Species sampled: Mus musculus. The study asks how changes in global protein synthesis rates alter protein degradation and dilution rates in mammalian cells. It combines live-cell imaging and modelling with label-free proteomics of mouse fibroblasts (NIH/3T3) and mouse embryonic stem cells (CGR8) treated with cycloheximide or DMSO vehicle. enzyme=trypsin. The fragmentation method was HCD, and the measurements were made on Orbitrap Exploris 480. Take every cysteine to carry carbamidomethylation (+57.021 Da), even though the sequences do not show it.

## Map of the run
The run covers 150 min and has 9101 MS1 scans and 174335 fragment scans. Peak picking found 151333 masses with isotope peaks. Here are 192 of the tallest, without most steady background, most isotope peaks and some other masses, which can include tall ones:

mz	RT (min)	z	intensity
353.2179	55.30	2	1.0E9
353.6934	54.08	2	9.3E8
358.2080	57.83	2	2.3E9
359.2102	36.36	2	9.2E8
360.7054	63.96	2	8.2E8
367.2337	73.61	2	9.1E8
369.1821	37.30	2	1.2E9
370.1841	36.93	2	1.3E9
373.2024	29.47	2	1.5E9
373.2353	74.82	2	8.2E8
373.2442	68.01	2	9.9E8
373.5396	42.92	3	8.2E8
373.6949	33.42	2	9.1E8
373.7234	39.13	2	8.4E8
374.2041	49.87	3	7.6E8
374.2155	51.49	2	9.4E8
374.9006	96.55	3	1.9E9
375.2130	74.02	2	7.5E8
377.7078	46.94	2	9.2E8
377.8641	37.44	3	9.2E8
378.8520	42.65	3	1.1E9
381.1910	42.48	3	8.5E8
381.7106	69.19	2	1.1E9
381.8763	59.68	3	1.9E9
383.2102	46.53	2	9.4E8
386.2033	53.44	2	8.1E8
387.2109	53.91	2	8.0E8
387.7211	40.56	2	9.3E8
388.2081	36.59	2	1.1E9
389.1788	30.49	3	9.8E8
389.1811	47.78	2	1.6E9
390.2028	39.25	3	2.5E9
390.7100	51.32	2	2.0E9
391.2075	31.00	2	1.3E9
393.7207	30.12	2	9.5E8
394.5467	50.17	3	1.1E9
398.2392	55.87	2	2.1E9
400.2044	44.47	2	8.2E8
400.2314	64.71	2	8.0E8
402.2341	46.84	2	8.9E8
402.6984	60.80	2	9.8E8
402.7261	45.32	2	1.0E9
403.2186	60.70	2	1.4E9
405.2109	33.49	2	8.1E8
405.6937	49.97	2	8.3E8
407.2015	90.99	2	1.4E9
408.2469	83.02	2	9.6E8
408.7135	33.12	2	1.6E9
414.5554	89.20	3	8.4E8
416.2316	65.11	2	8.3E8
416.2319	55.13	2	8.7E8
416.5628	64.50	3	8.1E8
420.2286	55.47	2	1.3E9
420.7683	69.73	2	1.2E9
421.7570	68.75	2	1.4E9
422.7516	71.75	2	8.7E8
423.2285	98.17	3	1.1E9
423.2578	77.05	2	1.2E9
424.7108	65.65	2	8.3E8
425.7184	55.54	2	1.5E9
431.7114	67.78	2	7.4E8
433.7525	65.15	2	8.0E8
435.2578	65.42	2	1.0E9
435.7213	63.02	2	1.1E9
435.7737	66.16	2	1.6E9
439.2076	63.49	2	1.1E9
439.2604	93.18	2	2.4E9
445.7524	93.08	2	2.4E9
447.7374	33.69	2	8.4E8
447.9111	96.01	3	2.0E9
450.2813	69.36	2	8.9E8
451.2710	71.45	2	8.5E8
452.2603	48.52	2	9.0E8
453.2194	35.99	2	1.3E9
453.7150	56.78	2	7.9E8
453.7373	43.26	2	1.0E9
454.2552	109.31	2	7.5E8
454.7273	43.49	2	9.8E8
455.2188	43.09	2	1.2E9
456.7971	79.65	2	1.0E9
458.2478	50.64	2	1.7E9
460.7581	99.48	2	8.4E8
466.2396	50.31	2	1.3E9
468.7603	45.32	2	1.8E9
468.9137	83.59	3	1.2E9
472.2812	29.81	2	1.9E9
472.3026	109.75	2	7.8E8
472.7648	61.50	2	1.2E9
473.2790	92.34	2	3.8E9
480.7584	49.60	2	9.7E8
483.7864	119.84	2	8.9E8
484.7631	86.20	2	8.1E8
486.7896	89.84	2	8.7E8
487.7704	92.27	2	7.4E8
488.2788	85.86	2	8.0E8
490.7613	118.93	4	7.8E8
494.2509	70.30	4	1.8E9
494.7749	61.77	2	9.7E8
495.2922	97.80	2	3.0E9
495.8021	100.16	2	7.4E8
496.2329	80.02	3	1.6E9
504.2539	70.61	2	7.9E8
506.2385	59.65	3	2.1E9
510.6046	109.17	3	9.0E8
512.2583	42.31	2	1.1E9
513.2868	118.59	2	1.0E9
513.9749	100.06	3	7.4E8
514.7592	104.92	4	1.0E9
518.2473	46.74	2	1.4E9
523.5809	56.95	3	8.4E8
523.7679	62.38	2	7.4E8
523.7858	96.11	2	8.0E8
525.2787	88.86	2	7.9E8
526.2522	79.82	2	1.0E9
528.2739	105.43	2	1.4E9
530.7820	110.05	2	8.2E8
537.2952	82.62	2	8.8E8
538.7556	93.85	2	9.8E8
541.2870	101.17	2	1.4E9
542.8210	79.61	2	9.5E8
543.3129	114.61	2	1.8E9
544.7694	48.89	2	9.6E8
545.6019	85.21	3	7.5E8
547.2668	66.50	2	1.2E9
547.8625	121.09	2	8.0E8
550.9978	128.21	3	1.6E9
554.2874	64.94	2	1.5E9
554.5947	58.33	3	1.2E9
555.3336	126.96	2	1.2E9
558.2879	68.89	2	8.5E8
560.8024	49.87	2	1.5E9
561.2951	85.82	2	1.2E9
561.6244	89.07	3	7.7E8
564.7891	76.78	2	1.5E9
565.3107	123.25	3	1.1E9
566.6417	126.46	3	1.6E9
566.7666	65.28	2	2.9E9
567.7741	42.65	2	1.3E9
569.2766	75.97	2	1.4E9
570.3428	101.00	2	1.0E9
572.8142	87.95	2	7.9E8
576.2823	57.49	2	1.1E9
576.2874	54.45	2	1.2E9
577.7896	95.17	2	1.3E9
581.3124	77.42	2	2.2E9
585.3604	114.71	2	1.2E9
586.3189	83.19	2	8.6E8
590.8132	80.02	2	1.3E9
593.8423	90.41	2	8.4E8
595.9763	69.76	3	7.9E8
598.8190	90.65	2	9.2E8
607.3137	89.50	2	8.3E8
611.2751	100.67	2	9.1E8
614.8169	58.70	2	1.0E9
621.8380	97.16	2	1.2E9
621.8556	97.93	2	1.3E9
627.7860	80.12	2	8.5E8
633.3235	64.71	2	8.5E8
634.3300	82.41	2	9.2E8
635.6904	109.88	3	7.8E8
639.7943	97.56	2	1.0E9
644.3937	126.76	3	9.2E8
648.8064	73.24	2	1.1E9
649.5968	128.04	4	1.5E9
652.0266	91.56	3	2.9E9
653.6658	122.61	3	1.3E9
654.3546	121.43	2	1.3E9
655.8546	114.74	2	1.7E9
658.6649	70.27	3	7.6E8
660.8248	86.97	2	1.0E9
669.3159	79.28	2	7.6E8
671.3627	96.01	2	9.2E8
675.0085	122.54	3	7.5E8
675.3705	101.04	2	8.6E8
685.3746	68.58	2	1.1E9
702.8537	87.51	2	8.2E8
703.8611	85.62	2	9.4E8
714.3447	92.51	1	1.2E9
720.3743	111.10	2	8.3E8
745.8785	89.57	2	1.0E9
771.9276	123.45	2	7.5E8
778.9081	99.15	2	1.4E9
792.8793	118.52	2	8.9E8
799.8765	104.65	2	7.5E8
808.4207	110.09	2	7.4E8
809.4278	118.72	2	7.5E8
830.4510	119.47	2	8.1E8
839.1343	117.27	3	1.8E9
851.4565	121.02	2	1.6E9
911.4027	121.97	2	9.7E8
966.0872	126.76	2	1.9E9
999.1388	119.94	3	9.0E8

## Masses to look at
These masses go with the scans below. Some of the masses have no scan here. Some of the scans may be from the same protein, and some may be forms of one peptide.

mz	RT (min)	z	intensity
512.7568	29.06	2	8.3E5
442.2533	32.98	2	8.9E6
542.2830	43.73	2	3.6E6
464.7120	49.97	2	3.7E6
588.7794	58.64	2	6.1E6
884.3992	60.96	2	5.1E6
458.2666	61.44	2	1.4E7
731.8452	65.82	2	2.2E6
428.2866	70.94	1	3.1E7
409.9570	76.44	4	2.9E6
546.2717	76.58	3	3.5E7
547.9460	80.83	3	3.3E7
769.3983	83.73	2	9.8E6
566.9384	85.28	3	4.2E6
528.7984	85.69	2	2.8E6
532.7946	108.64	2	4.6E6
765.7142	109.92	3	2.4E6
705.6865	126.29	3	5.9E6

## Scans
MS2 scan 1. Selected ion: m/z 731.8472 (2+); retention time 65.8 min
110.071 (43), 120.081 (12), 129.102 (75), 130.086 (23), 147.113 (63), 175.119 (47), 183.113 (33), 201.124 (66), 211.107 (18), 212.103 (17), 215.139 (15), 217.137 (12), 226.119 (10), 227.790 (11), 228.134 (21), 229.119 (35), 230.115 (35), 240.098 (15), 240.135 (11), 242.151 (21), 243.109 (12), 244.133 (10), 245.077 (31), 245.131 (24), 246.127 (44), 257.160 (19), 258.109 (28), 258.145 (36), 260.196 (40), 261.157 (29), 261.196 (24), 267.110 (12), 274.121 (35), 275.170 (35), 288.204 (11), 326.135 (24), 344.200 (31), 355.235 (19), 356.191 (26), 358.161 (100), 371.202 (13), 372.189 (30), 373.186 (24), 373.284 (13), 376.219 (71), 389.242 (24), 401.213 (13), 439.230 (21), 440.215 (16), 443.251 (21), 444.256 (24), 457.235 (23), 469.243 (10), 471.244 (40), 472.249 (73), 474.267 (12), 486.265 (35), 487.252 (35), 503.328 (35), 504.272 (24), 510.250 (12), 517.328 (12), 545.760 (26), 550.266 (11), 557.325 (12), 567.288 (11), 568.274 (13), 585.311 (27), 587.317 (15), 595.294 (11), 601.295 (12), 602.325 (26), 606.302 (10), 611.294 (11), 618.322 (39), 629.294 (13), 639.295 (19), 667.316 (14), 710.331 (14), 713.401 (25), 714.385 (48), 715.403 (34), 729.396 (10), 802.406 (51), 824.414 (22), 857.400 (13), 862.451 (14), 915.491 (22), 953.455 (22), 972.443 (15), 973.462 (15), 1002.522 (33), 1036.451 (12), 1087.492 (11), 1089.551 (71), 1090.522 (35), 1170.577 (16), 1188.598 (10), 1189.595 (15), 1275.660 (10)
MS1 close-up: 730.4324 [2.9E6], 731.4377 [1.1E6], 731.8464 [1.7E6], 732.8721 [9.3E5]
Fragment annotation: 147.11 is y(1) +K | 275.17 is y(2) +Q | 376.22 is y(3) +T | 606.30 is y(5) +TE | 824.41 is y(7) +AF | 953.46 is y(8) +E | 1090.52 is y(9) +H | 545.76 is y(9)^2 | 1189.60 is y(10) +V | 595.29 is y(10)^2 | 274.12 is b(2) +CL | 373.19 is b(3) +V | 510.25 is b(4) +H | 639.30 is b(5) +E | 710.33 is b(6) +A | 857.40 is b(7) +F | 1087.49 is b(9) +TE | 129.10 is y(1)-H2O | 130.09 is y(1)-NH3 | 257.16 is y(2)-H2O | 258.15 is y(2)-NH3 | 487.25 is y(4)-H2O | 246.13 is a(2) | 611.29 is a(5) | 110.07 is immonium H | 120.08 is immonium F
Suggested sequence: CLVHEAFTETQK - 90%
From: Protein Smaug homolog 1 (Samd4a, Q8CBY1)

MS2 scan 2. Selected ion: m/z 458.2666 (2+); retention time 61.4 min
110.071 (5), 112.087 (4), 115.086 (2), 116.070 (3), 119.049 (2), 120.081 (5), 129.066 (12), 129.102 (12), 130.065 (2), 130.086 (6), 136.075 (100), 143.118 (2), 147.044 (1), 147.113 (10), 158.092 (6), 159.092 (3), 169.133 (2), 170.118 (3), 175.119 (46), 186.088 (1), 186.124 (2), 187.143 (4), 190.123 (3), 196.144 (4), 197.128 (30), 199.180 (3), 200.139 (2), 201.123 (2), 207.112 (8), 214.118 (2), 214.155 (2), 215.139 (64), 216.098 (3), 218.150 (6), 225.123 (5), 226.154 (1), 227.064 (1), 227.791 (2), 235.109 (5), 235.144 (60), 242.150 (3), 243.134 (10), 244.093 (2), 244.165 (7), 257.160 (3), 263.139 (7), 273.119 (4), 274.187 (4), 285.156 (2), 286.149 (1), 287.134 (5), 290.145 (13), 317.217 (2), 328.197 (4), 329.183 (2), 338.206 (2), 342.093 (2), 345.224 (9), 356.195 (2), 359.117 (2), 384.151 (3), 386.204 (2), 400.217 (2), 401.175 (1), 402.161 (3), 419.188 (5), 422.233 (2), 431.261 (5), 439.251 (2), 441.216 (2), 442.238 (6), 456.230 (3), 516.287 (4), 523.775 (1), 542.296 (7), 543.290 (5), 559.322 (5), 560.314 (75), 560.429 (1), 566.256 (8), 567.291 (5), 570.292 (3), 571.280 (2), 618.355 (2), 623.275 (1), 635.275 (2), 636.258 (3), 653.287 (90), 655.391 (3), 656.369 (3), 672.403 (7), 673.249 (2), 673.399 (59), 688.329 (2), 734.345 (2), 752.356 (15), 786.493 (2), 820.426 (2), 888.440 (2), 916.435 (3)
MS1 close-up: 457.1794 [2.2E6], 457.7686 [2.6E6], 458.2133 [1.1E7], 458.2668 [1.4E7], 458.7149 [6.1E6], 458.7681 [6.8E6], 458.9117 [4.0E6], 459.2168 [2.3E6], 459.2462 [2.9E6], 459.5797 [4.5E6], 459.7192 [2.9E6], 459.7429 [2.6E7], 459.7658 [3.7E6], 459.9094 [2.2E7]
Fragment annotation: 175.12 is y(1) +R | 274.19 is y(2) +V | 345.22 is y(3) +A | 560.31 is y(5) +TN | 673.40 is y(6) +I | 243.13 is b(2) +EI | 158.09 is y(1)-NH3 | 257.16 is y(2)-NH3 | 328.20 is y(3)-NH3 | 442.24 is y(4)-NH3 | 543.29 is y(5)-NH3 | 655.39 is y(6)-H2O | 656.37 is y(6)-NH3 | 225.12 is b(2)-H2O | 338.21 is b(3)-H2O | 439.25 is b(4)-H2O | 215.14 is a(2) | 285.16 is int. NAV | 287.13 is int. TNA | 329.18 is int. ITN | 386.20 is int. TNAV | 400.22 is int. ITNA | 112.09 is immonium R-NH3
Suggested sequence: EIITNAVR - 99%
From: Ribonucleoside-diphosphate reductase subunit M2 (Rrm2, P11157)

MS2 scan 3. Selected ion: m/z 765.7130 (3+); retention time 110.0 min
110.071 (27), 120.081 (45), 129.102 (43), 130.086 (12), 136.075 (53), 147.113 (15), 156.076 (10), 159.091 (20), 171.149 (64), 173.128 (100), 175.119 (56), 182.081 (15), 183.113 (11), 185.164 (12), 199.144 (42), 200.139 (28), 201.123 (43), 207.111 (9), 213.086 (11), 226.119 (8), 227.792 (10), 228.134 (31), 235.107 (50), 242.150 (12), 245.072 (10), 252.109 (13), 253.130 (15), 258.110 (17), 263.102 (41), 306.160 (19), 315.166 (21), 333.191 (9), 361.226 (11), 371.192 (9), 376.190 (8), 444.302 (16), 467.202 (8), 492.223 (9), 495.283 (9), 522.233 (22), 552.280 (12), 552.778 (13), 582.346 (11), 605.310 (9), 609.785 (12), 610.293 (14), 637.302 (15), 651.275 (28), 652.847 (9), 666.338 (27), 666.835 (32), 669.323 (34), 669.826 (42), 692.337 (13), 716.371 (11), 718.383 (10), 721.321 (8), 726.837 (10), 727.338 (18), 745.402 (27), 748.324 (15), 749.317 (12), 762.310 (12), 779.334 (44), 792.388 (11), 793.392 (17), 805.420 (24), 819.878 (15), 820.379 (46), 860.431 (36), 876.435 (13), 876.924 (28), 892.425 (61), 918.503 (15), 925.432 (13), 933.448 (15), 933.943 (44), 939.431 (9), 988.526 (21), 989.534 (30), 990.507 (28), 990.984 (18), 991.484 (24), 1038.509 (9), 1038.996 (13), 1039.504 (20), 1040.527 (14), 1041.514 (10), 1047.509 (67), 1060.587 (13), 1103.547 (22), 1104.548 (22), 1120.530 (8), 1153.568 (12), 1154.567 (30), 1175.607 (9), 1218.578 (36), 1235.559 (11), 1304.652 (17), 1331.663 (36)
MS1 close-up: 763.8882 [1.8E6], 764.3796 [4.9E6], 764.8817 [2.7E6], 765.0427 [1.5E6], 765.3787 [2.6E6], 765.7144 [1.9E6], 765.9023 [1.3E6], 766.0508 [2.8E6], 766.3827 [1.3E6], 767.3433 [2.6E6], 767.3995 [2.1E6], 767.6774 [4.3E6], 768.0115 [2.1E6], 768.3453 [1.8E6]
Fragment annotation: 175.12 is y(1) +R | 306.16 is y(2) +M | 522.23 is y(4) +SE | 651.28 is y(5) +E | 779.33 is y(6) +Q | 892.43 is y(7) +L | 991.48 is y(8) +V | 1120.53 is y(9) +E | 1235.56 is y(10) +D | 1104.55 is y(19)^2 | 201.12 is b(2) +SL | 692.34 is b(6) | 805.42 is b(7) +I | 918.50 is b(8) +L | 989.53 is b(9) +A | 1060.59 is b(10) +A | 1175.61 is b(11) +D | 1304.65 is b(12) +E | 762.31 is y(6)-NH3 | 793.39 is y(14)-H2O^2 | 1039.00 is y(18)-H2O^2 | 1039.50 is y(18)-NH3^2 | 183.11 is b(2)-H2O | 173.13 is a(2) | 258.11 is int. AAD | 371.19 is int. QEI | 492.22 is int. PHQE | 718.38 is int. PHQEIL | 110.07 is immonium H
Suggested sequence: SLPHQEILAADEVLQESEMR - 99%
From: Zinc finger protein 148 (Znf148, Q61624)
Likely interfering peptide: VVLDDKDYFLFR, charge 2, m/z 765.40; its peaks: 199.14 is b(2) | 745.40 is y(5) | 860.43 is y(6) | 988.53 is y(7) | 1103.55 is y(8) | 1218.58 is y(9) | 1331.66 is y(10)

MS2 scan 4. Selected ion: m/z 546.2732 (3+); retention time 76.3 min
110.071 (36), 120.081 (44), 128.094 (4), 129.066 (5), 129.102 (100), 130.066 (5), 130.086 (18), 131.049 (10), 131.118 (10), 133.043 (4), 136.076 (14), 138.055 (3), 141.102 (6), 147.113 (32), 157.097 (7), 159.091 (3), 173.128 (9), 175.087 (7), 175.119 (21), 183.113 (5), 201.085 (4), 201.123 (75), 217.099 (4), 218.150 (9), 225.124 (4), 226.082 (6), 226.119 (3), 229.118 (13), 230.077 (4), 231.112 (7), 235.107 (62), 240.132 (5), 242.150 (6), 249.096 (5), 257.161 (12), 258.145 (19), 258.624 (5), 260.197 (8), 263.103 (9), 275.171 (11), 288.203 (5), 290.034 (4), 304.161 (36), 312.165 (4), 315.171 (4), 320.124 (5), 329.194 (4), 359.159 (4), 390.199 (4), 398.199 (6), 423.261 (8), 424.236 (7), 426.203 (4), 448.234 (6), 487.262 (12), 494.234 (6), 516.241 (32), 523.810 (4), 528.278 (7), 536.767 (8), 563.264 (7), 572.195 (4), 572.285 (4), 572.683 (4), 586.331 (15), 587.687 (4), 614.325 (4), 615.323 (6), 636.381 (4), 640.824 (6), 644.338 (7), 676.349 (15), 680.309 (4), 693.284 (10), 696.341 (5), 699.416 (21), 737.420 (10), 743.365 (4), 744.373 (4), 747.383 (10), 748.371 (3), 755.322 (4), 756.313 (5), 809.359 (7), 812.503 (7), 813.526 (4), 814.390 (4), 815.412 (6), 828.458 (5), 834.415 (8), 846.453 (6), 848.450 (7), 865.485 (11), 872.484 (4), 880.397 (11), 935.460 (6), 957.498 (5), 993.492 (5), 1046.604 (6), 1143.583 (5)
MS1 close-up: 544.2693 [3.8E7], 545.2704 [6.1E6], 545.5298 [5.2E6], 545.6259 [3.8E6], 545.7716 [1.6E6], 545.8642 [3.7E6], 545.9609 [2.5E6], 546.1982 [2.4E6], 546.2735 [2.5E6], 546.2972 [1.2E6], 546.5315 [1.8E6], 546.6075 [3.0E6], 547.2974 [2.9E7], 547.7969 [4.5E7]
Fragment annotation: 175.12 is y(1) +R | 304.16 is y(2) +E | 516.24 is y(4) +PD | 258.62 is y(4)^2 | 644.34 is y(5) +K | 828.46 is y(7) +AL | 957.50 is y(8) +E | 1143.58 is y(9) +W | 572.29 is y(9)^2 | 640.82 is y(10)^2 +H | 229.12 is b(2) +DI | 494.23 is b(4) +QH | 680.31 is b(5) +W | 809.36 is b(6) +E | 880.40 is b(7) +A | 993.49 is b(8) +L | 696.34 is y(11)-NH3^2 | 201.12 is a(2) | 110.07 is immonium H | 159.09 is immonium W
Suggested sequence: DIQHWEALKPDER - 99%
From: Ribonucleoside-diphosphate reductase subunit M2 (Rrm2, P11157)
Likely interfering peptide: LQM(+15.99)EAPHIIVGTPGR, charge 3, m/z 545.63; its peaks: 242.15 is b(2) | 329.19 is y(3) | 487.26 is y(5) | 586.33 is y(6) | 699.42 is y(7) | 812.50 is y(8) | 1046.60 is y(10)

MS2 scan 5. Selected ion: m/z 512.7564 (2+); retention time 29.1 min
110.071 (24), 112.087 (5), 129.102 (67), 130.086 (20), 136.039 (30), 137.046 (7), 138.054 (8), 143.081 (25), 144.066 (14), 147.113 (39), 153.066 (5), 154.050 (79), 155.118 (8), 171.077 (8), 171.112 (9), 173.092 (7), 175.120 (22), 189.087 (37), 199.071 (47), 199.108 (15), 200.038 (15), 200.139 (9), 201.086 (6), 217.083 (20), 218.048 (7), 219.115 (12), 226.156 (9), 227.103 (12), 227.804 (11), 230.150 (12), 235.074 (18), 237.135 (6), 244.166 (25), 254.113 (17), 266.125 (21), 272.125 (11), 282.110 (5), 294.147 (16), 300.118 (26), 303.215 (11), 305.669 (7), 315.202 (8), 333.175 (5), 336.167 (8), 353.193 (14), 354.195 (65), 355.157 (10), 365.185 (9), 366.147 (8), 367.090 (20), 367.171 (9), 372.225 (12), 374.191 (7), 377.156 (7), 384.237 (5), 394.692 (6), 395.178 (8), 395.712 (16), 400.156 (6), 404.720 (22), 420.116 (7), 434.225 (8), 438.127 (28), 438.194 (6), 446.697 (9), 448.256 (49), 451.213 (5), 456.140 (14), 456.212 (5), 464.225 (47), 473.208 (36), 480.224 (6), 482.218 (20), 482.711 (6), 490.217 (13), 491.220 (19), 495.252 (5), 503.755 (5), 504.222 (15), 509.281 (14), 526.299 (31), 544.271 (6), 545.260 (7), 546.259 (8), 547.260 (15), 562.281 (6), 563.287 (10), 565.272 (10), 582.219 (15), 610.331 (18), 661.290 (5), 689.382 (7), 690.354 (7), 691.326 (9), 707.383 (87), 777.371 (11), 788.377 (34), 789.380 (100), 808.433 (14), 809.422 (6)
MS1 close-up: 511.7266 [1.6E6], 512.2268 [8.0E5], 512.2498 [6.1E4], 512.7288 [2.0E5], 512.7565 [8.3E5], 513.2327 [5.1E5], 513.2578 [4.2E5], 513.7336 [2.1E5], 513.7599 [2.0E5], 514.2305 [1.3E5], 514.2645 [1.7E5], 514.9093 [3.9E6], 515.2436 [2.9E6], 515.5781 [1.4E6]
Fragment annotation: 147.11 is y(1) +K | 244.17 is y(2) +P | 372.23 is y(3) +Q | 509.28 is y(4) +H | 610.33 is y(5) +T | 305.67 is y(5)^2 | 707.38 is y(6) +P | 354.20 is y(6)^2 | 808.43 is y(7) +T | 404.72 is y(7)^2 | 217.08 is b(2) +DT | 129.10 is y(1)-H2O | 130.09 is y(1)-NH3 | 226.16 is y(2)-H2O | 690.35 is y(6)-NH3 | 395.71 is y(7)-H2O^2 | 199.07 is b(2)-H2O | 300.12 is b(3)-H2O | 189.09 is a(2) | 503.76 is parent-H2O^2 | 336.17 is int. PTH | 367.17 is int. THQ | 464.23 is int. PTHQ | 110.07 is immonium H
Suggested sequence: DTTPTHQPK - 99%
From: Conserved oligomeric Golgi complex subunit 1 (Cog1, Q9Z160)
Likely interfering peptide: SM(+15.99)PEQTGEK, charge 2, m/z 511.73; its peaks: 235.07 is b(2) | 333.18 is y(3) | 434.23 is y(4) | 562.28 is y(5) | 691.33 is y(6) | 788.38 is y(7)

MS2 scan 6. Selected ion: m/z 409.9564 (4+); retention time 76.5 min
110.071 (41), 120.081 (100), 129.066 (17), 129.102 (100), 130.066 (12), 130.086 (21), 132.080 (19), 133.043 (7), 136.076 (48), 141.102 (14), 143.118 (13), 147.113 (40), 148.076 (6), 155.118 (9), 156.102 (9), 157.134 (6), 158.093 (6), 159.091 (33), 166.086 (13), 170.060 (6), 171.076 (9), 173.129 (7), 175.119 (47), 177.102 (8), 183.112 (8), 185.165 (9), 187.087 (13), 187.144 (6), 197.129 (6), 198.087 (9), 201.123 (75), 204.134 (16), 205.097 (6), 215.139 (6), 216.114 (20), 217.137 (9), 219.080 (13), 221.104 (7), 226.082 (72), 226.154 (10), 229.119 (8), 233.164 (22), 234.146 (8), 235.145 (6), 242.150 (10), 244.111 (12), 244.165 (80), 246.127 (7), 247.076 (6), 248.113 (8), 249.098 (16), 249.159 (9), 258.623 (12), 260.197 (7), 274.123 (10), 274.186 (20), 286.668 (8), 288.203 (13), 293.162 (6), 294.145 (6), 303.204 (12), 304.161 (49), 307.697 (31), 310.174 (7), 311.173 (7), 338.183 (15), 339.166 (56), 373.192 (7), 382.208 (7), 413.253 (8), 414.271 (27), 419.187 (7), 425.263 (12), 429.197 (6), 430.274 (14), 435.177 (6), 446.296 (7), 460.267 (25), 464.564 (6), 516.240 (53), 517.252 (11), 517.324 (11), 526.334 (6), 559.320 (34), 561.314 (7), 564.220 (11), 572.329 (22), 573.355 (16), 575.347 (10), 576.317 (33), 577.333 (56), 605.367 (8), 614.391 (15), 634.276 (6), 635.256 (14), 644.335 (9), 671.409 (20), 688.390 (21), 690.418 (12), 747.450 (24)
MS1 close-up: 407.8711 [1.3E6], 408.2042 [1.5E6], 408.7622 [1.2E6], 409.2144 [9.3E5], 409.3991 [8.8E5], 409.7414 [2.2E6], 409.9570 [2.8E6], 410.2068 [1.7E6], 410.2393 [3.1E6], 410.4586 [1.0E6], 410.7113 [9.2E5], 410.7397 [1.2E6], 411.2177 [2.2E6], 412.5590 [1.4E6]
Same neutral mass as scan 4, in a different charge state and at about the same time. The peaks in common include scan 4's b(2), y(1), y(2), y(4), y(4)^2 and y(5).
Fragment annotation: 175.12 is y(1) +R | 304.16 is y(2) +E | 419.19 is y(3) +D | 516.24 is y(4) +P | 258.62 is y(4)^2 | 644.34 is y(5) +K | 229.12 is b(2) +DI | 158.09 is y(1)-NH3 | 339.17 is b(3)-H2O | 201.12 is a(2) | 110.07 is immonium H | 159.09 is immonium W
Suggested sequence: DIQHWEALKPDER - 99%
From: Ribonucleoside-diphosphate reductase subunit M2 (Rrm2, P11157)

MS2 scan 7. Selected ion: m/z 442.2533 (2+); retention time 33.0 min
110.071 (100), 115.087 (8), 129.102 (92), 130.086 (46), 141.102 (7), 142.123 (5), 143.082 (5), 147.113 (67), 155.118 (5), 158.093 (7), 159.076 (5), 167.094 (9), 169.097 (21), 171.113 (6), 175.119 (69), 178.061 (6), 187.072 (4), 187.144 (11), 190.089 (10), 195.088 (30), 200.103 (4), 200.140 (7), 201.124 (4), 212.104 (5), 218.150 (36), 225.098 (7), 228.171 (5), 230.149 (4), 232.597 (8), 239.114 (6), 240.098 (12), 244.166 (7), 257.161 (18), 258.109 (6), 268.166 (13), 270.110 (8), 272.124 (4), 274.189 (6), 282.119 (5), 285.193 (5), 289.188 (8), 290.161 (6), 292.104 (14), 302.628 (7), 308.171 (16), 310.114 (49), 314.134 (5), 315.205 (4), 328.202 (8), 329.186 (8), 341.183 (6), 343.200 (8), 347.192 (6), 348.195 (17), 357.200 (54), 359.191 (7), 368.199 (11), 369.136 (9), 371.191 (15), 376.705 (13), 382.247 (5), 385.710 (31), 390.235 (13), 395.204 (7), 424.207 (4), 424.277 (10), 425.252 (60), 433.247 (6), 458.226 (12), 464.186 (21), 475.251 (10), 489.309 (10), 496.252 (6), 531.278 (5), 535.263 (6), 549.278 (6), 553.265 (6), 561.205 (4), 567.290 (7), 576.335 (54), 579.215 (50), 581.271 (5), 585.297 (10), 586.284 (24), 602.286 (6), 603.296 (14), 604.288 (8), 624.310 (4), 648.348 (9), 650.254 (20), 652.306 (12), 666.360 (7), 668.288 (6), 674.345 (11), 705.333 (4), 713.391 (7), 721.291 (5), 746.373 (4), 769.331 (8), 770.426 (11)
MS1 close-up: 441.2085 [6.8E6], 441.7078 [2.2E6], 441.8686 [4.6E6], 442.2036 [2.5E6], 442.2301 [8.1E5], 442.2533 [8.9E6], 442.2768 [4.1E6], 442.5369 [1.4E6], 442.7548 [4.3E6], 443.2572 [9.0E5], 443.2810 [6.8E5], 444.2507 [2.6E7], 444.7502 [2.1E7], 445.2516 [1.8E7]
Fragment annotation: 147.11 is y(1) +K | 218.15 is y(2) +A | 289.19 is y(3) +A | 390.24 is y(4) +T | 489.31 is y(5) +V | 576.34 is y(6) +S | 713.39 is y(7) +H | 357.20 is y(7)^2 | 770.43 is y(8) +G | 385.71 is y(8)^2 | 171.11 is b(2) +LG | 308.17 is b(3) +H | 395.20 is b(4) +S | 666.36 is b(7) +VTA | 129.10 is y(1)-H2O | 130.09 is y(1)-NH3 | 200.14 is y(2)-H2O | 201.12 is y(2)-NH3 | 348.20 is y(7)-H2O^2 | 376.71 is y(8)-H2O^2 | 290.16 is b(3)-H2O | 648.35 is b(7)-H2O | 433.25 is parent-H2O^2 | 282.12 is int. GHS | 343.20 is int. VTAA | 359.19 is int. SVTA | 110.07 is immonium H
Suggested sequence: LGHSVTAAK - 99%
From: Sideroflexin-3 (Sfxn3, Q91V61)
Likely interfering peptide: HGDPGDAAQQEAK, charge 3, m/z 441.87; its peaks: 195.09 is b(2) | 310.11 is b(3) | 347.19 is y(3) | 464.19 is b(5) | 475.25 is y(4) | 579.22 is b(6) | 650.25 is b(7) | 674.35 is y(6) | 721.29 is b(8)

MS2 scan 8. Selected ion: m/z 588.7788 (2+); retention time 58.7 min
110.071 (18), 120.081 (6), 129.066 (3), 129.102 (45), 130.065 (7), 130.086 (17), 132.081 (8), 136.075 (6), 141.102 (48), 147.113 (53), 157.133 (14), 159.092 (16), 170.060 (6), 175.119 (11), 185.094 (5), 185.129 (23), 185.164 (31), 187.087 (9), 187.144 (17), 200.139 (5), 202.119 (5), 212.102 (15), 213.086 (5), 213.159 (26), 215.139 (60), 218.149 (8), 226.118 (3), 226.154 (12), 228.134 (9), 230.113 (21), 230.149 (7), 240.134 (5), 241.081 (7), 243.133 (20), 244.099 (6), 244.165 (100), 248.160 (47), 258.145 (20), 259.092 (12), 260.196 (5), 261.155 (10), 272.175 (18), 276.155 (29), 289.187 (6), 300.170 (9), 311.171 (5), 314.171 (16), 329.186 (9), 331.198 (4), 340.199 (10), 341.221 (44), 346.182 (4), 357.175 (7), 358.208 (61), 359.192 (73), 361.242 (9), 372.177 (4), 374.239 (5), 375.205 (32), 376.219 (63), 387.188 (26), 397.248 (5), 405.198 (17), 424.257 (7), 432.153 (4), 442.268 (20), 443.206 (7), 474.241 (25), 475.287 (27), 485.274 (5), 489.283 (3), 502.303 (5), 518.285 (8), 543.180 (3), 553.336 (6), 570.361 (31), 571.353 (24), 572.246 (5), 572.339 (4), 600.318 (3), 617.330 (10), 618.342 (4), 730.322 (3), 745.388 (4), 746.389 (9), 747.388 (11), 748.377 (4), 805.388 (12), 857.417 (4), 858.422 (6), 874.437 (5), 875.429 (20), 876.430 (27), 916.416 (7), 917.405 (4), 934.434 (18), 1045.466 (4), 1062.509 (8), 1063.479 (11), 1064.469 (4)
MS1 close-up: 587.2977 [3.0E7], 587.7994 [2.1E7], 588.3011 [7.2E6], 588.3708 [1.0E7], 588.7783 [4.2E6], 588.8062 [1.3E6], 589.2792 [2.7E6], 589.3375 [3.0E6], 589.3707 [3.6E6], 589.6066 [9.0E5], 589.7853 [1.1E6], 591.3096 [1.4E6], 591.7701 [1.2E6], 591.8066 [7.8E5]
Fragment annotation: 147.11 is y(1) +K | 261.16 is y(2) +N | 374.24 is y(3) +I | 502.30 is y(4) +Q | 617.33 is y(5) +D | 748.38 is y(6) +M | 805.39 is y(7) +G | 934.43 is y(8) +E | 1063.48 is y(9) +E | 243.13 is b(2) +IE | 372.18 is b(3) +E | 916.42 is b(8) | 129.10 is y(1)-H2O | 130.09 is y(1)-NH3 | 485.27 is y(4)-NH3 | 917.41 is y(8)-NH3 | 1045.47 is y(9)-H2O | 215.14 is a(2)
Suggested sequence: IEEGMDQINK - 99%
From: Synaptosomal-associated protein 23 (Snap23, O09044) (or a close relative)

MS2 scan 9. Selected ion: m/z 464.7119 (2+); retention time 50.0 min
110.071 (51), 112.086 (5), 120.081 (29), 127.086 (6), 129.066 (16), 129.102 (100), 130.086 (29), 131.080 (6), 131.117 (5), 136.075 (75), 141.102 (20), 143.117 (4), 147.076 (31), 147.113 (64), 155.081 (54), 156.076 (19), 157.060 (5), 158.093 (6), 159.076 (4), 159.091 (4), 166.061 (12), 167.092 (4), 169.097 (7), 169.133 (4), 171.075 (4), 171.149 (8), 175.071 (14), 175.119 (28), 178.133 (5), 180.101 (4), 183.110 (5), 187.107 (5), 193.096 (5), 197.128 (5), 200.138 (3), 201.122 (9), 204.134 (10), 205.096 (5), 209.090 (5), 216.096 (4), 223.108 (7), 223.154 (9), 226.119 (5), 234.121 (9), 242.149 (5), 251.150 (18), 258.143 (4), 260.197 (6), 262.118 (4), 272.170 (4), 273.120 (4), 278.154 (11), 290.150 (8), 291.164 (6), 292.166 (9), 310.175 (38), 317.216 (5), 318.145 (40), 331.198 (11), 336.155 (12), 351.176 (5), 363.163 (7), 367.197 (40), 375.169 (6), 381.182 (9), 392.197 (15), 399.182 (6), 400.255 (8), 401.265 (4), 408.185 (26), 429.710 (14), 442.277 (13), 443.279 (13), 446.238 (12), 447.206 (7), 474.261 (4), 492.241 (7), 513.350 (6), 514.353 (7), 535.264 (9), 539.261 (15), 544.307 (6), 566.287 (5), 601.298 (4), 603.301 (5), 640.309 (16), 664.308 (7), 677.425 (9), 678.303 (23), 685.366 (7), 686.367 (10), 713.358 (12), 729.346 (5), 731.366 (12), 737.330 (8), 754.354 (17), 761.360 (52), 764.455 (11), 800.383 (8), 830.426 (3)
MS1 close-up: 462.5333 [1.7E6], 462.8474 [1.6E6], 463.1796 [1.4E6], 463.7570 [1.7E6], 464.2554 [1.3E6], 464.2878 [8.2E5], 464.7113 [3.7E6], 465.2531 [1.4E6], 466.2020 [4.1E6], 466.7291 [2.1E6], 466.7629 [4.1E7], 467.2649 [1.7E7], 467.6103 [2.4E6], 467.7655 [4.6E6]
Fragment annotation: 147.11 is y(1) +K | 278.15 is y(2) +M | 392.20 is y(3) +N | 539.26 is y(4) +F | 640.31 is y(5) +T | 754.35 is y(6) +N | 175.07 is b(2) +SS | 129.10 is y(1)-H2O | 130.09 is y(1)-NH3 | 375.17 is y(3)-NH3 | 737.33 is y(6)-NH3 | 157.06 is b(2)-H2O | 147.08 is a(2) | 120.08 is immonium F
Suggested sequence: SSNTFNMK - 99%
From: Probable ATP-dependent RNA helicase DDX49 (Ddx49, Q4FZF3)

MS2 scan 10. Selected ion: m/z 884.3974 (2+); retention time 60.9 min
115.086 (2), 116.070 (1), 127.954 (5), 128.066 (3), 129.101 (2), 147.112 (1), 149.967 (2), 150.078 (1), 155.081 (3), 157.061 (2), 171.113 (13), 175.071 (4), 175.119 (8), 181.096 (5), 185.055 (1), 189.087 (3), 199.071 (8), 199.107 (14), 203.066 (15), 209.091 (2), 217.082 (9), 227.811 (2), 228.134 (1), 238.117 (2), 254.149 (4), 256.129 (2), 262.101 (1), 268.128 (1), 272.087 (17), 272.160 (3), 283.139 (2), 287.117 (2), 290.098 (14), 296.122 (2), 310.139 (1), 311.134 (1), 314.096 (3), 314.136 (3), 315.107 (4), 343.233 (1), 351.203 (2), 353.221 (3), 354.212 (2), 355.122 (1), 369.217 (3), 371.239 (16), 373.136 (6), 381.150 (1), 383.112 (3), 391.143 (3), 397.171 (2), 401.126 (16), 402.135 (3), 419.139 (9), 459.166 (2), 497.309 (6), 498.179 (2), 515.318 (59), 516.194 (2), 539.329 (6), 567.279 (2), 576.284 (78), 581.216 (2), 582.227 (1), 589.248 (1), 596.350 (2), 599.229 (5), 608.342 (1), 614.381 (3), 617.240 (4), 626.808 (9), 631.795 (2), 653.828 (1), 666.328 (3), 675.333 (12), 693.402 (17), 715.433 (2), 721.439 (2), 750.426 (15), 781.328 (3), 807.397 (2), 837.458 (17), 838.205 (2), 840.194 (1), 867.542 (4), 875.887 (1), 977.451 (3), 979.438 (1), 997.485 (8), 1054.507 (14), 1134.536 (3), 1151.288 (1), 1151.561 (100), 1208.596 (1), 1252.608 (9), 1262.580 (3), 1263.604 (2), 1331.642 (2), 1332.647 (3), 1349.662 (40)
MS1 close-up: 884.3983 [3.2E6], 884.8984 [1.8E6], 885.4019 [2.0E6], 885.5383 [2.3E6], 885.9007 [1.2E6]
Fragment annotation: 175.12 is y(1) +R | 371.24 is y(3) +PV | 539.33 is y(5) +PA | 596.35 is y(6) +G | 693.40 is y(7) +P | 750.43 is y(8) +G | 837.46 is y(9) +S | 997.49 is y(10) +C | 1054.51 is y(11) +G | 1151.56 is y(12) +P | 576.28 is y(12)^2 | 1252.61 is y(13) +T | 626.81 is y(13)^2 | 1349.66 is y(14) +P | 675.33 is y(14)^2 | 203.07 is b(2) +SD | 290.10 is b(3) +S | 419.14 is b(4) +E | 516.19 is b(5) +P | 617.24 is b(6) +T | 354.21 is y(3)-NH3 | 1134.54 is y(12)-NH3 | 567.28 is y(12)-H2O^2 | 1331.64 is y(14)-H2O | 666.33 is y(14)-H2O^2 | 185.06 is b(2)-H2O | 272.09 is b(3)-H2O | 401.13 is b(4)-H2O | 498.18 is b(5)-H2O | 599.23 is b(6)-H2O | 175.07 is a(2) | 262.10 is a(3) | 391.14 is a(4) | 589.25 is a(6) | 875.89 is parent-NH3^2 | 155.08 is int. PG | 171.11 is int. PT-CO | 181.10 is int. PT-H2O | 189.09 is int. SE-CO | 199.07 is int. SE-H2O | 199.11 is int. PT | 217.08 is int. SE | 238.12 is int. TPG-H2O | 256.13 is int. TPG | 296.12 is int. SEP-H2O | 314.14 is int. SEP | 459.17 is int. PGCSG | 1332.65 is y(14)-H2O 13C
Suggested sequence: SDSEPTPGCSGPGPAPVR - 99%
From: tRNA-splicing endonuclease subunit Sen15 (Tsen15, Q8R3W5)

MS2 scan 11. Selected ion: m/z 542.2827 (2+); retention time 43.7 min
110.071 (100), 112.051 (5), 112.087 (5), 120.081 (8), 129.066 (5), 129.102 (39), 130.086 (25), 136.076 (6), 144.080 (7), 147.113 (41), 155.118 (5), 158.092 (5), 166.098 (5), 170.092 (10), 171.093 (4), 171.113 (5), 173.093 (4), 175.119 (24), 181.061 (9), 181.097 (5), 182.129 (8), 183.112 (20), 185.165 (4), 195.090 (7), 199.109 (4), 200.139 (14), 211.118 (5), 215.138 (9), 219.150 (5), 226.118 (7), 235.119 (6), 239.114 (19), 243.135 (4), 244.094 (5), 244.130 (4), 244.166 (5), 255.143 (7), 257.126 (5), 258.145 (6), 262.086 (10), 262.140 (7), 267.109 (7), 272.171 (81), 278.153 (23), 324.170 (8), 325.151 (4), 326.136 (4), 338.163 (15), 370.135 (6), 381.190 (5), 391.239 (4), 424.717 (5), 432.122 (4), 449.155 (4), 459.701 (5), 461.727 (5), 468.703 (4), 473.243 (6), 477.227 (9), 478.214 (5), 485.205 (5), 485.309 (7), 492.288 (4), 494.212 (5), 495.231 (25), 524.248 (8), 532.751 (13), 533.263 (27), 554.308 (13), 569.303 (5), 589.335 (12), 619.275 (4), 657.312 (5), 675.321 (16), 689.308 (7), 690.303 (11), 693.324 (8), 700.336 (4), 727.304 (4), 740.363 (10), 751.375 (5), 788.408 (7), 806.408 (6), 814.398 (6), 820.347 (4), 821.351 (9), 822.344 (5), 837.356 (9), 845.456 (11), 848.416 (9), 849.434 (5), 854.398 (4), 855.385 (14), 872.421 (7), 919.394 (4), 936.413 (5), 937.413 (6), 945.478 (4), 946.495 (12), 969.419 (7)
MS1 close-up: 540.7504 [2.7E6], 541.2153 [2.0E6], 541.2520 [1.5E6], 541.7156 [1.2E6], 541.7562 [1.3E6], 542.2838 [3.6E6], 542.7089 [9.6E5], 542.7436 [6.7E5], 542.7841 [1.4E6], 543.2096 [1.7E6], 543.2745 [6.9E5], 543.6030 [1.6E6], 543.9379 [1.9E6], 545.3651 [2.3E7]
Fragment annotation: 147.11 is y(1) +K | 278.15 is y(2) +M | 391.24 is y(3) +I | 492.29 is y(4) +T | 589.34 is y(5) +P | 845.46 is y(8) +AAN | 946.50 is y(9) +T | 239.11 is b(2) +HT | 381.19 is b(4) +AA | 495.23 is b(5) +N | 693.32 is b(7) +PT | 806.41 is b(8) +I | 129.10 is y(1)-H2O | 130.09 is y(1)-NH3 | 477.23 is b(5)-H2O | 478.21 is b(5)-NH3 | 675.32 is b(7)-H2O | 338.16 is b(7)-H2O^2 | 788.41 is b(8)-H2O | 211.12 is a(2) | 226.12 is int. TAA-H2O | 244.13 is int. TAA | 257.13 is int. AAN | 110.07 is immonium H
Suggested sequence: HTAANPTIMK - 99%
From: Protein Smaug homolog 1 (Samd4a, Q8CBY1)

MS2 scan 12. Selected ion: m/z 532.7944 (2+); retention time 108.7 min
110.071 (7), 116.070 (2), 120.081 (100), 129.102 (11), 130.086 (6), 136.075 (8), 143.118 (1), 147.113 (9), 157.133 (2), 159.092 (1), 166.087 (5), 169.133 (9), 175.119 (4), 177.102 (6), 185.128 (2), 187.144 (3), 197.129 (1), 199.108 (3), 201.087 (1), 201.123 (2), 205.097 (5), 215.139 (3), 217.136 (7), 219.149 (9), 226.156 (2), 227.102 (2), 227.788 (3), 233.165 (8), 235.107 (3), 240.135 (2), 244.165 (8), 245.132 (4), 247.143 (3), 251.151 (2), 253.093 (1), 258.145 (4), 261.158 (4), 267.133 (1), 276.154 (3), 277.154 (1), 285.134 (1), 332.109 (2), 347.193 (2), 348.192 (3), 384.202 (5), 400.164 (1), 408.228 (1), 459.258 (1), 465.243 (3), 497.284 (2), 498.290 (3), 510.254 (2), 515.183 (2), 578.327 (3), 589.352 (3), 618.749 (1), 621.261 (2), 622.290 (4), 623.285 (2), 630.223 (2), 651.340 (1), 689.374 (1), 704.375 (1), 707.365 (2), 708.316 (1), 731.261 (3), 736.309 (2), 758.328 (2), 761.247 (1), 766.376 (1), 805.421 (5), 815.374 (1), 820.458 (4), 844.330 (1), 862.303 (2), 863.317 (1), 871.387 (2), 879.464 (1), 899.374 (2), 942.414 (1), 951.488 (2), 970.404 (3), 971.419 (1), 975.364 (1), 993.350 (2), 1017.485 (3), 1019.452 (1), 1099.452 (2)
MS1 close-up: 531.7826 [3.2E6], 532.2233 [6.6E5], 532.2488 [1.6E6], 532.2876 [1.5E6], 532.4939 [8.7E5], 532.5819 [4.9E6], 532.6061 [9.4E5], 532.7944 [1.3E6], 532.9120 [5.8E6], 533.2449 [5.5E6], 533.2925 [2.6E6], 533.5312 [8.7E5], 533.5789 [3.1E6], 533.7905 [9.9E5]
Fragment annotation: 147.11 is y(1) +K | 261.16 is y(2) +N | 408.23 is y(3) +F | 465.24 is y(4) +G | 578.33 is y(5) +L | 707.37 is y(6) +E | 820.46 is y(7) +L | 951.49 is y(8) +M | 245.13 is b(2) +LM | 129.10 is y(1)-H2O | 130.09 is y(1)-NH3 | 689.37 is y(6)-H2O | 217.14 is a(2) | 177.10 is int. GF-CO | 205.10 is int. GF | 120.08 is immonium F
Suggested sequence: LMLELGFNK - 99%
From: Ribonucleoside-diphosphate reductase subunit M2 (Rrm2, P11157)

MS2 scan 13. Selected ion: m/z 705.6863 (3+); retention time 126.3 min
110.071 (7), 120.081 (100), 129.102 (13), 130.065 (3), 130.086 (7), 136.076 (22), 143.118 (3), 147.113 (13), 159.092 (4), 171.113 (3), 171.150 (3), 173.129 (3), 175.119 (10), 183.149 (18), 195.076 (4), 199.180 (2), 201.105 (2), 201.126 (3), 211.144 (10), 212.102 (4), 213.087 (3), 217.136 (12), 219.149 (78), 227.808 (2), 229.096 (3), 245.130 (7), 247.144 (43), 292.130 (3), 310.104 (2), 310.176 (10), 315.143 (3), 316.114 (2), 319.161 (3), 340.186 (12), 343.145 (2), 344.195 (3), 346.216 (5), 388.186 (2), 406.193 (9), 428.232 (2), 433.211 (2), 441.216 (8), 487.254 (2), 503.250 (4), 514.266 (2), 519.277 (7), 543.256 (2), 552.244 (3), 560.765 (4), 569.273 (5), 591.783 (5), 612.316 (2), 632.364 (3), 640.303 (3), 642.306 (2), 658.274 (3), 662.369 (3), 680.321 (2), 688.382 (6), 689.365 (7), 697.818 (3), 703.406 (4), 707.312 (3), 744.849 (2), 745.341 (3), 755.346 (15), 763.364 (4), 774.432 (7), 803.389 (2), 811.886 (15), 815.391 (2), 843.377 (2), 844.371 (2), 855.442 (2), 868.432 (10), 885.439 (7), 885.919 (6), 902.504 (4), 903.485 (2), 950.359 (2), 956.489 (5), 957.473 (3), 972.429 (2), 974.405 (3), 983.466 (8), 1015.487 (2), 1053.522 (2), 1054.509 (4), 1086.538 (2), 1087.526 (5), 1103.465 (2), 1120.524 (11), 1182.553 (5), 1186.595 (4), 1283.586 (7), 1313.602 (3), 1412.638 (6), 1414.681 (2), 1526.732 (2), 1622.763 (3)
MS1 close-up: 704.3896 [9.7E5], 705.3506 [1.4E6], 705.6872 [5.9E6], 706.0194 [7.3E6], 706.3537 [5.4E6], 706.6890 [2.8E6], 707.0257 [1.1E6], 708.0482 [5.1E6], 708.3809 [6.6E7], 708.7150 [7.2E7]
Fragment annotation: 147.11 is y(1) +K | 310.18 is y(2) +Y | 441.22 is y(3) +M | 569.27 is y(4) +Q | 755.35 is y(5) +W | 868.43 is y(6) +I | 983.47 is y(7) +D | 1120.52 is y(8) +H | 560.77 is y(8)^2 | 1283.59 is y(9) +Y | 1412.64 is y(10) +E | 763.36 is y(11)^2 +I | 1622.76 is y(12) +P | 811.89 is y(12)^2 | 247.14 is b(2) +FV | 346.22 is b(3) +V | 129.10 is y(1)-H2O | 130.09 is y(1)-NH3 | 552.24 is y(4)-NH3 | 697.82 is y(10)-H2O^2 | 219.15 is a(2) | 183.15 is int. PI-CO | 211.14 is int. PI | 245.13 is int. FP | 315.14 is int. WQ | 340.19 is int. PIE | 344.20 is int. VFP | 487.25 is int. FPIE | 503.25 is int. PIEY | 543.26 is int. IEYH | 110.07 is immonium H | 120.08 is immonium F | 136.08 is immonium Y | 159.09 is immonium W
Suggested sequence: FVVFPIEYHDIWQMYK - 99%
From: Ribonucleoside-diphosphate reductase subunit M2 (Rrm2, P11157)

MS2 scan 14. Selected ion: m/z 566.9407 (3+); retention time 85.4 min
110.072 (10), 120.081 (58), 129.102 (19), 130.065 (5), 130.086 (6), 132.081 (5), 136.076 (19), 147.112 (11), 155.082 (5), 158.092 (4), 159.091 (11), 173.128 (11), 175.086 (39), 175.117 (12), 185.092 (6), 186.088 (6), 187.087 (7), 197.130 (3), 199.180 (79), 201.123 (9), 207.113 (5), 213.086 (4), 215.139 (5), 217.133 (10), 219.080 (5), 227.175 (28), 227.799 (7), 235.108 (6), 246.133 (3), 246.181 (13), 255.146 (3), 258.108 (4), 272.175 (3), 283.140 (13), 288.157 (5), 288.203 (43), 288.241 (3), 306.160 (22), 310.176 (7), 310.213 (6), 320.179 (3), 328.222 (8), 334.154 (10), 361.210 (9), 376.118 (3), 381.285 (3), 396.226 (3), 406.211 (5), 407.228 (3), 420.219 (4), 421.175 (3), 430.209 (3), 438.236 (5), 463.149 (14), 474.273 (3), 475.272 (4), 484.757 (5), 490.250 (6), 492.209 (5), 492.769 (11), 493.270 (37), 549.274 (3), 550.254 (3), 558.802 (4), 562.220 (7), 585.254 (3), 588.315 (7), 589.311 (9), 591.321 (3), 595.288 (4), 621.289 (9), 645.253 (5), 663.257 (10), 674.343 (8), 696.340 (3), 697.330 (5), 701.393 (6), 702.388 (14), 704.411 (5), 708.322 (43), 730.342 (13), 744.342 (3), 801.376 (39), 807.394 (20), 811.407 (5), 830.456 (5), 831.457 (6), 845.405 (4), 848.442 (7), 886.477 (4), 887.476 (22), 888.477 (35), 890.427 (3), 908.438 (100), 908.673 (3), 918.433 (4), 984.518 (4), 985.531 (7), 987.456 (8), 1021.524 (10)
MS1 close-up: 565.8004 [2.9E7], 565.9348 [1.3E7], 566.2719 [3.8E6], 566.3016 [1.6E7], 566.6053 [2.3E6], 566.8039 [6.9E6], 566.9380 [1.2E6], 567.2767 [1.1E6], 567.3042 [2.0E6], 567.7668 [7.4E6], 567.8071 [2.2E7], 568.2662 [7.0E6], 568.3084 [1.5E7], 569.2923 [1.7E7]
Fragment annotation: 175.12 is y(1) +R | 288.20 is y(2) +I | 674.34 is y(6) | 811.41 is y(7) +H | 406.21 is y(7)^2 | 213.09 is b(2) +DP | 158.09 is y(1)-NH3 | 185.09 is a(2) | 110.07 is immonium H | 120.08 is immonium F
Suggested sequence: DPNALFETHGAEEIR - 90%
From: Conserved oligomeric Golgi complex subunit 1 (Cog1, Q9Z160)
Likely interfering peptide: IITVSMEDVK, charge 2, m/z 567.81; its peaks: 147.11 is y(1) | 227.18 is b(2) | 246.18 is y(2) | 328.22 is b(3) | 361.21 is y(3) | 490.25 is y(4) | 621.29 is y(5) | 708.32 is y(6) | 807.39 is y(7) | 908.44 is y(8) | 1021.52 is y(9)

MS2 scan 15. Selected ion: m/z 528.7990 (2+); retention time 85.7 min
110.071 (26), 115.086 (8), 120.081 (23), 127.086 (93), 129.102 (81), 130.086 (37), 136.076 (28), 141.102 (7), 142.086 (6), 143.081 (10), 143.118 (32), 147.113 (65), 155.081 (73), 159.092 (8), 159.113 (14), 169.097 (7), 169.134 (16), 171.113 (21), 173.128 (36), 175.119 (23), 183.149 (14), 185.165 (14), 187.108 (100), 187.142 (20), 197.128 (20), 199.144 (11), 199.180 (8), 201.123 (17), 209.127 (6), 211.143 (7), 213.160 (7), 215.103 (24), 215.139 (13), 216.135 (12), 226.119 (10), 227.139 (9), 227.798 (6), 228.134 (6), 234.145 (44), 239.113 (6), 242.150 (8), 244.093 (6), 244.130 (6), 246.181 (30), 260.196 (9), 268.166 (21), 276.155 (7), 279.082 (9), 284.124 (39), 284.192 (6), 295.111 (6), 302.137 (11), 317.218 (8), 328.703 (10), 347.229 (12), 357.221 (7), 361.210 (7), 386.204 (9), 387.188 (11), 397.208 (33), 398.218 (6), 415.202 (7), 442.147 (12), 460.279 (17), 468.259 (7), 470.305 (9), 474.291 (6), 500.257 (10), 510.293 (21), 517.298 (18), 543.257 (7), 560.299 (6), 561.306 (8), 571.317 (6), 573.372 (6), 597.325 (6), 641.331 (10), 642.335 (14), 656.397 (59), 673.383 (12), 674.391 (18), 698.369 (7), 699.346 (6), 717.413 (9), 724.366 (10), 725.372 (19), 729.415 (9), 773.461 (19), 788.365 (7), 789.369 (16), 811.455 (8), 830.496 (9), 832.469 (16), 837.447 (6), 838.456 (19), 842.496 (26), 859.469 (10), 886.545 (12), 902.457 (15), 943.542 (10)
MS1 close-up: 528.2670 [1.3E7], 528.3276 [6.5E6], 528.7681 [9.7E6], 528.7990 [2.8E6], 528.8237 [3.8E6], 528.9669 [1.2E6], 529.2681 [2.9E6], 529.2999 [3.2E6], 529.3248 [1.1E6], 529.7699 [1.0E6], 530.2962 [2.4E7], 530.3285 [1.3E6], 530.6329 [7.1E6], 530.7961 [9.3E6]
Fragment annotation: 147.11 is y(1) +K | 260.20 is y(2) +I | 460.28 is y(4) +AE | 656.40 is y(6) +PV | 328.70 is y(6)^2 | 842.50 is y(8) +SV | 215.10 is b(2) +DV | 302.14 is b(3) +S | 597.33 is b(6) +VPV | 129.10 is y(1)-H2O | 130.09 is y(1)-NH3 | 284.12 is b(3)-H2O | 187.11 is a(2) | 397.21 is int. PVAE
Suggested sequence: DVSVPVAEIK - 99%
From: Phosphofurin acidic cluster sorting protein 1 (Pacs1, Q8K212)
Likely interfering peptide: GPLM(+15.99)MYISK, charge 2, m/z 528.27; its peaks: 155.08 is b(2) | 234.15 is y(2) | 268.17 is b(3) | 347.23 is y(3) | 415.20 is b(4) | 510.29 is y(4) | 641.33 is y(5) | 788.37 is y(6)

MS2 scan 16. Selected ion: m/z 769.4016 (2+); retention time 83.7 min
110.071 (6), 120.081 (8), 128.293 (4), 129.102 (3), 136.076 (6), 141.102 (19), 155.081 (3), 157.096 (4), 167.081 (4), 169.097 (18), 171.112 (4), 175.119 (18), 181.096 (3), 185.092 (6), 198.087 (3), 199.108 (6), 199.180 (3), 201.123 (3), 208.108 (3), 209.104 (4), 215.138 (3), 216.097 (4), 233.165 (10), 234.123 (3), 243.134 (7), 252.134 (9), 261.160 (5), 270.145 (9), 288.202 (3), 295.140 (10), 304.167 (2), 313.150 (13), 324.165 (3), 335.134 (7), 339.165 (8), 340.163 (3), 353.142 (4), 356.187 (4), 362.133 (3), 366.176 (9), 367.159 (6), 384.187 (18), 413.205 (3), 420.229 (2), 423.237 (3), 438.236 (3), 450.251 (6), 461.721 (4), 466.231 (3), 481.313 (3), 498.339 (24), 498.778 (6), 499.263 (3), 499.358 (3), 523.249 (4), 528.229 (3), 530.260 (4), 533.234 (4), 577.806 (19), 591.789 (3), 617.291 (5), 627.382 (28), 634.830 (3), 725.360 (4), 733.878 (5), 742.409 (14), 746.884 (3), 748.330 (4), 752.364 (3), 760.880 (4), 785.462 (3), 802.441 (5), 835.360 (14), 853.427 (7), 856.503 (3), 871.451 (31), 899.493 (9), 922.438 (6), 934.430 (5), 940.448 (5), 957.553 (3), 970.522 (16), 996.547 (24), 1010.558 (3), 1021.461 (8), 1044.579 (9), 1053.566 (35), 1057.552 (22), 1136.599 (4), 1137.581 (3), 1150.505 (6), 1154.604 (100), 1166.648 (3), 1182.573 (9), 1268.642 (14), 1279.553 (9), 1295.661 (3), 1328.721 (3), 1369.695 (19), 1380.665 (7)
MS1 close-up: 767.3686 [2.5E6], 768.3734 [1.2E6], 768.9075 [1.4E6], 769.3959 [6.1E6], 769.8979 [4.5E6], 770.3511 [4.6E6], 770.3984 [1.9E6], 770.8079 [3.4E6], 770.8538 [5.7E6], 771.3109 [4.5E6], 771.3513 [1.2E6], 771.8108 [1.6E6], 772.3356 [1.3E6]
Fragment annotation: 175.12 is y(1) +R | 288.20 is y(2) +L | 498.34 is y(4) +PL | 627.38 is y(5) +E | 742.41 is y(6) +D | 871.45 is y(7) +E | 970.52 is y(8) +V | 1057.55 is y(9) +S | 1154.60 is y(10) +P | 577.81 is y(10)^2 | 1268.64 is y(11) +N | 634.83 is y(11)^2 | 1369.70 is y(12) +T | 733.88 is y(13)^2 +P | 169.10 is b(2) +AP | 270.15 is b(3) +T | 384.19 is b(4) +N | 481.31 is y(4)-NH3 | 1136.60 is y(10)-H2O | 1137.58 is y(10)-NH3 | 725.36 is y(13)-NH3^2 | 252.13 is b(3)-H2O | 366.18 is b(4)-H2O | 367.16 is b(4)-NH3 | 141.10 is a(2) | 760.88 is parent-NH3^2 | 157.10 is int. PS-CO | 167.08 is int. PS-H2O | 171.11 is int. PT-CO | 181.10 is int. PT-H2O | 185.09 is int. PS | 198.09 is int. TN-H2O | 199.11 is int. PT | 216.10 is int. TN | 295.14 is int. PTN-H2O | 313.15 is int. PTN | 413.21 is int. PSVE | 528.23 is int. PSVED
Suggested sequence: APTNPSVEDEPLLR - 90%
From: Ribonucleoside-diphosphate reductase subunit M2 (Rrm2, P11157)
Likely interfering peptide: FLEESVSMSPEER, charge 2, m/z 770.35; its peaks: 261.16 is b(2) | 530.26 is y(4) | 617.29 is y(5) | 748.33 is y(6) | 835.36 is y(7) | 934.43 is y(8) | 1021.46 is y(9) | 1150.51 is y(10) | 1279.55 is y(11)

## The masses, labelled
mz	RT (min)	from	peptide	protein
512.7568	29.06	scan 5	DTTPTHQPK	Cog1
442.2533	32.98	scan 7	LGHSVTAAK	Sfxn3
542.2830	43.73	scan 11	HTAANPTIMK	Samd4a
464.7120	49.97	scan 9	SSNTFNMK	Ddx49
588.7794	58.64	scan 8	IEEGMDQINK	Snap23 (or a close relative)
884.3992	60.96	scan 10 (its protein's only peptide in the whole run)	SDSEPTPGCSGPGPAPVR	Tsen15 (rests on one peptide)
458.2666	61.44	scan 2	EIITNAVR	Rrm2
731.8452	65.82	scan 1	CLVHEAFTETQK	Samd4a
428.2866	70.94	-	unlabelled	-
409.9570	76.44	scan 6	DIQHWEALKPDER	Rrm2
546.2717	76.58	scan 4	DIQHWEALKPDER	Rrm2
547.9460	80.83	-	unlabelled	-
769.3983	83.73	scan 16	APTNPSVEDEPLLR	Rrm2
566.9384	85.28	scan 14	DPNALFETHGAEEIR	Cog1
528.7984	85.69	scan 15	DVSVPVAEIK	Pacs1
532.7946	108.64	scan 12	LMLELGFNK	Rrm2
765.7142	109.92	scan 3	SLPHQEILAADEVLQESEMR	Znf148
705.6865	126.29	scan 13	FVVFPIEYHDIWQMYK	Rrm2

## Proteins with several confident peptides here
- Scans 1 and 11: 2 peptides of Protein Smaug homolog 1 (Samd4a, Q8CBY1). These scans cover residues 521-532 and 619-628 of its 711 residues.
- Scans 2, 4, 6, 12, 13 and 16: 5 peptides of Ribonucleoside-diphosphate reductase subunit M2 (Rrm2, P11157). These scans cover residues 62-75, 81-96, 113-125, 292-299 and 332-340 of its 390 residues.
- Scans 5 and 14: 2 peptides of Conserved oligomeric Golgi complex subunit 1 (Cog1, Q9Z160). These scans cover residues 17-31 and 543-551 of its 980 residues.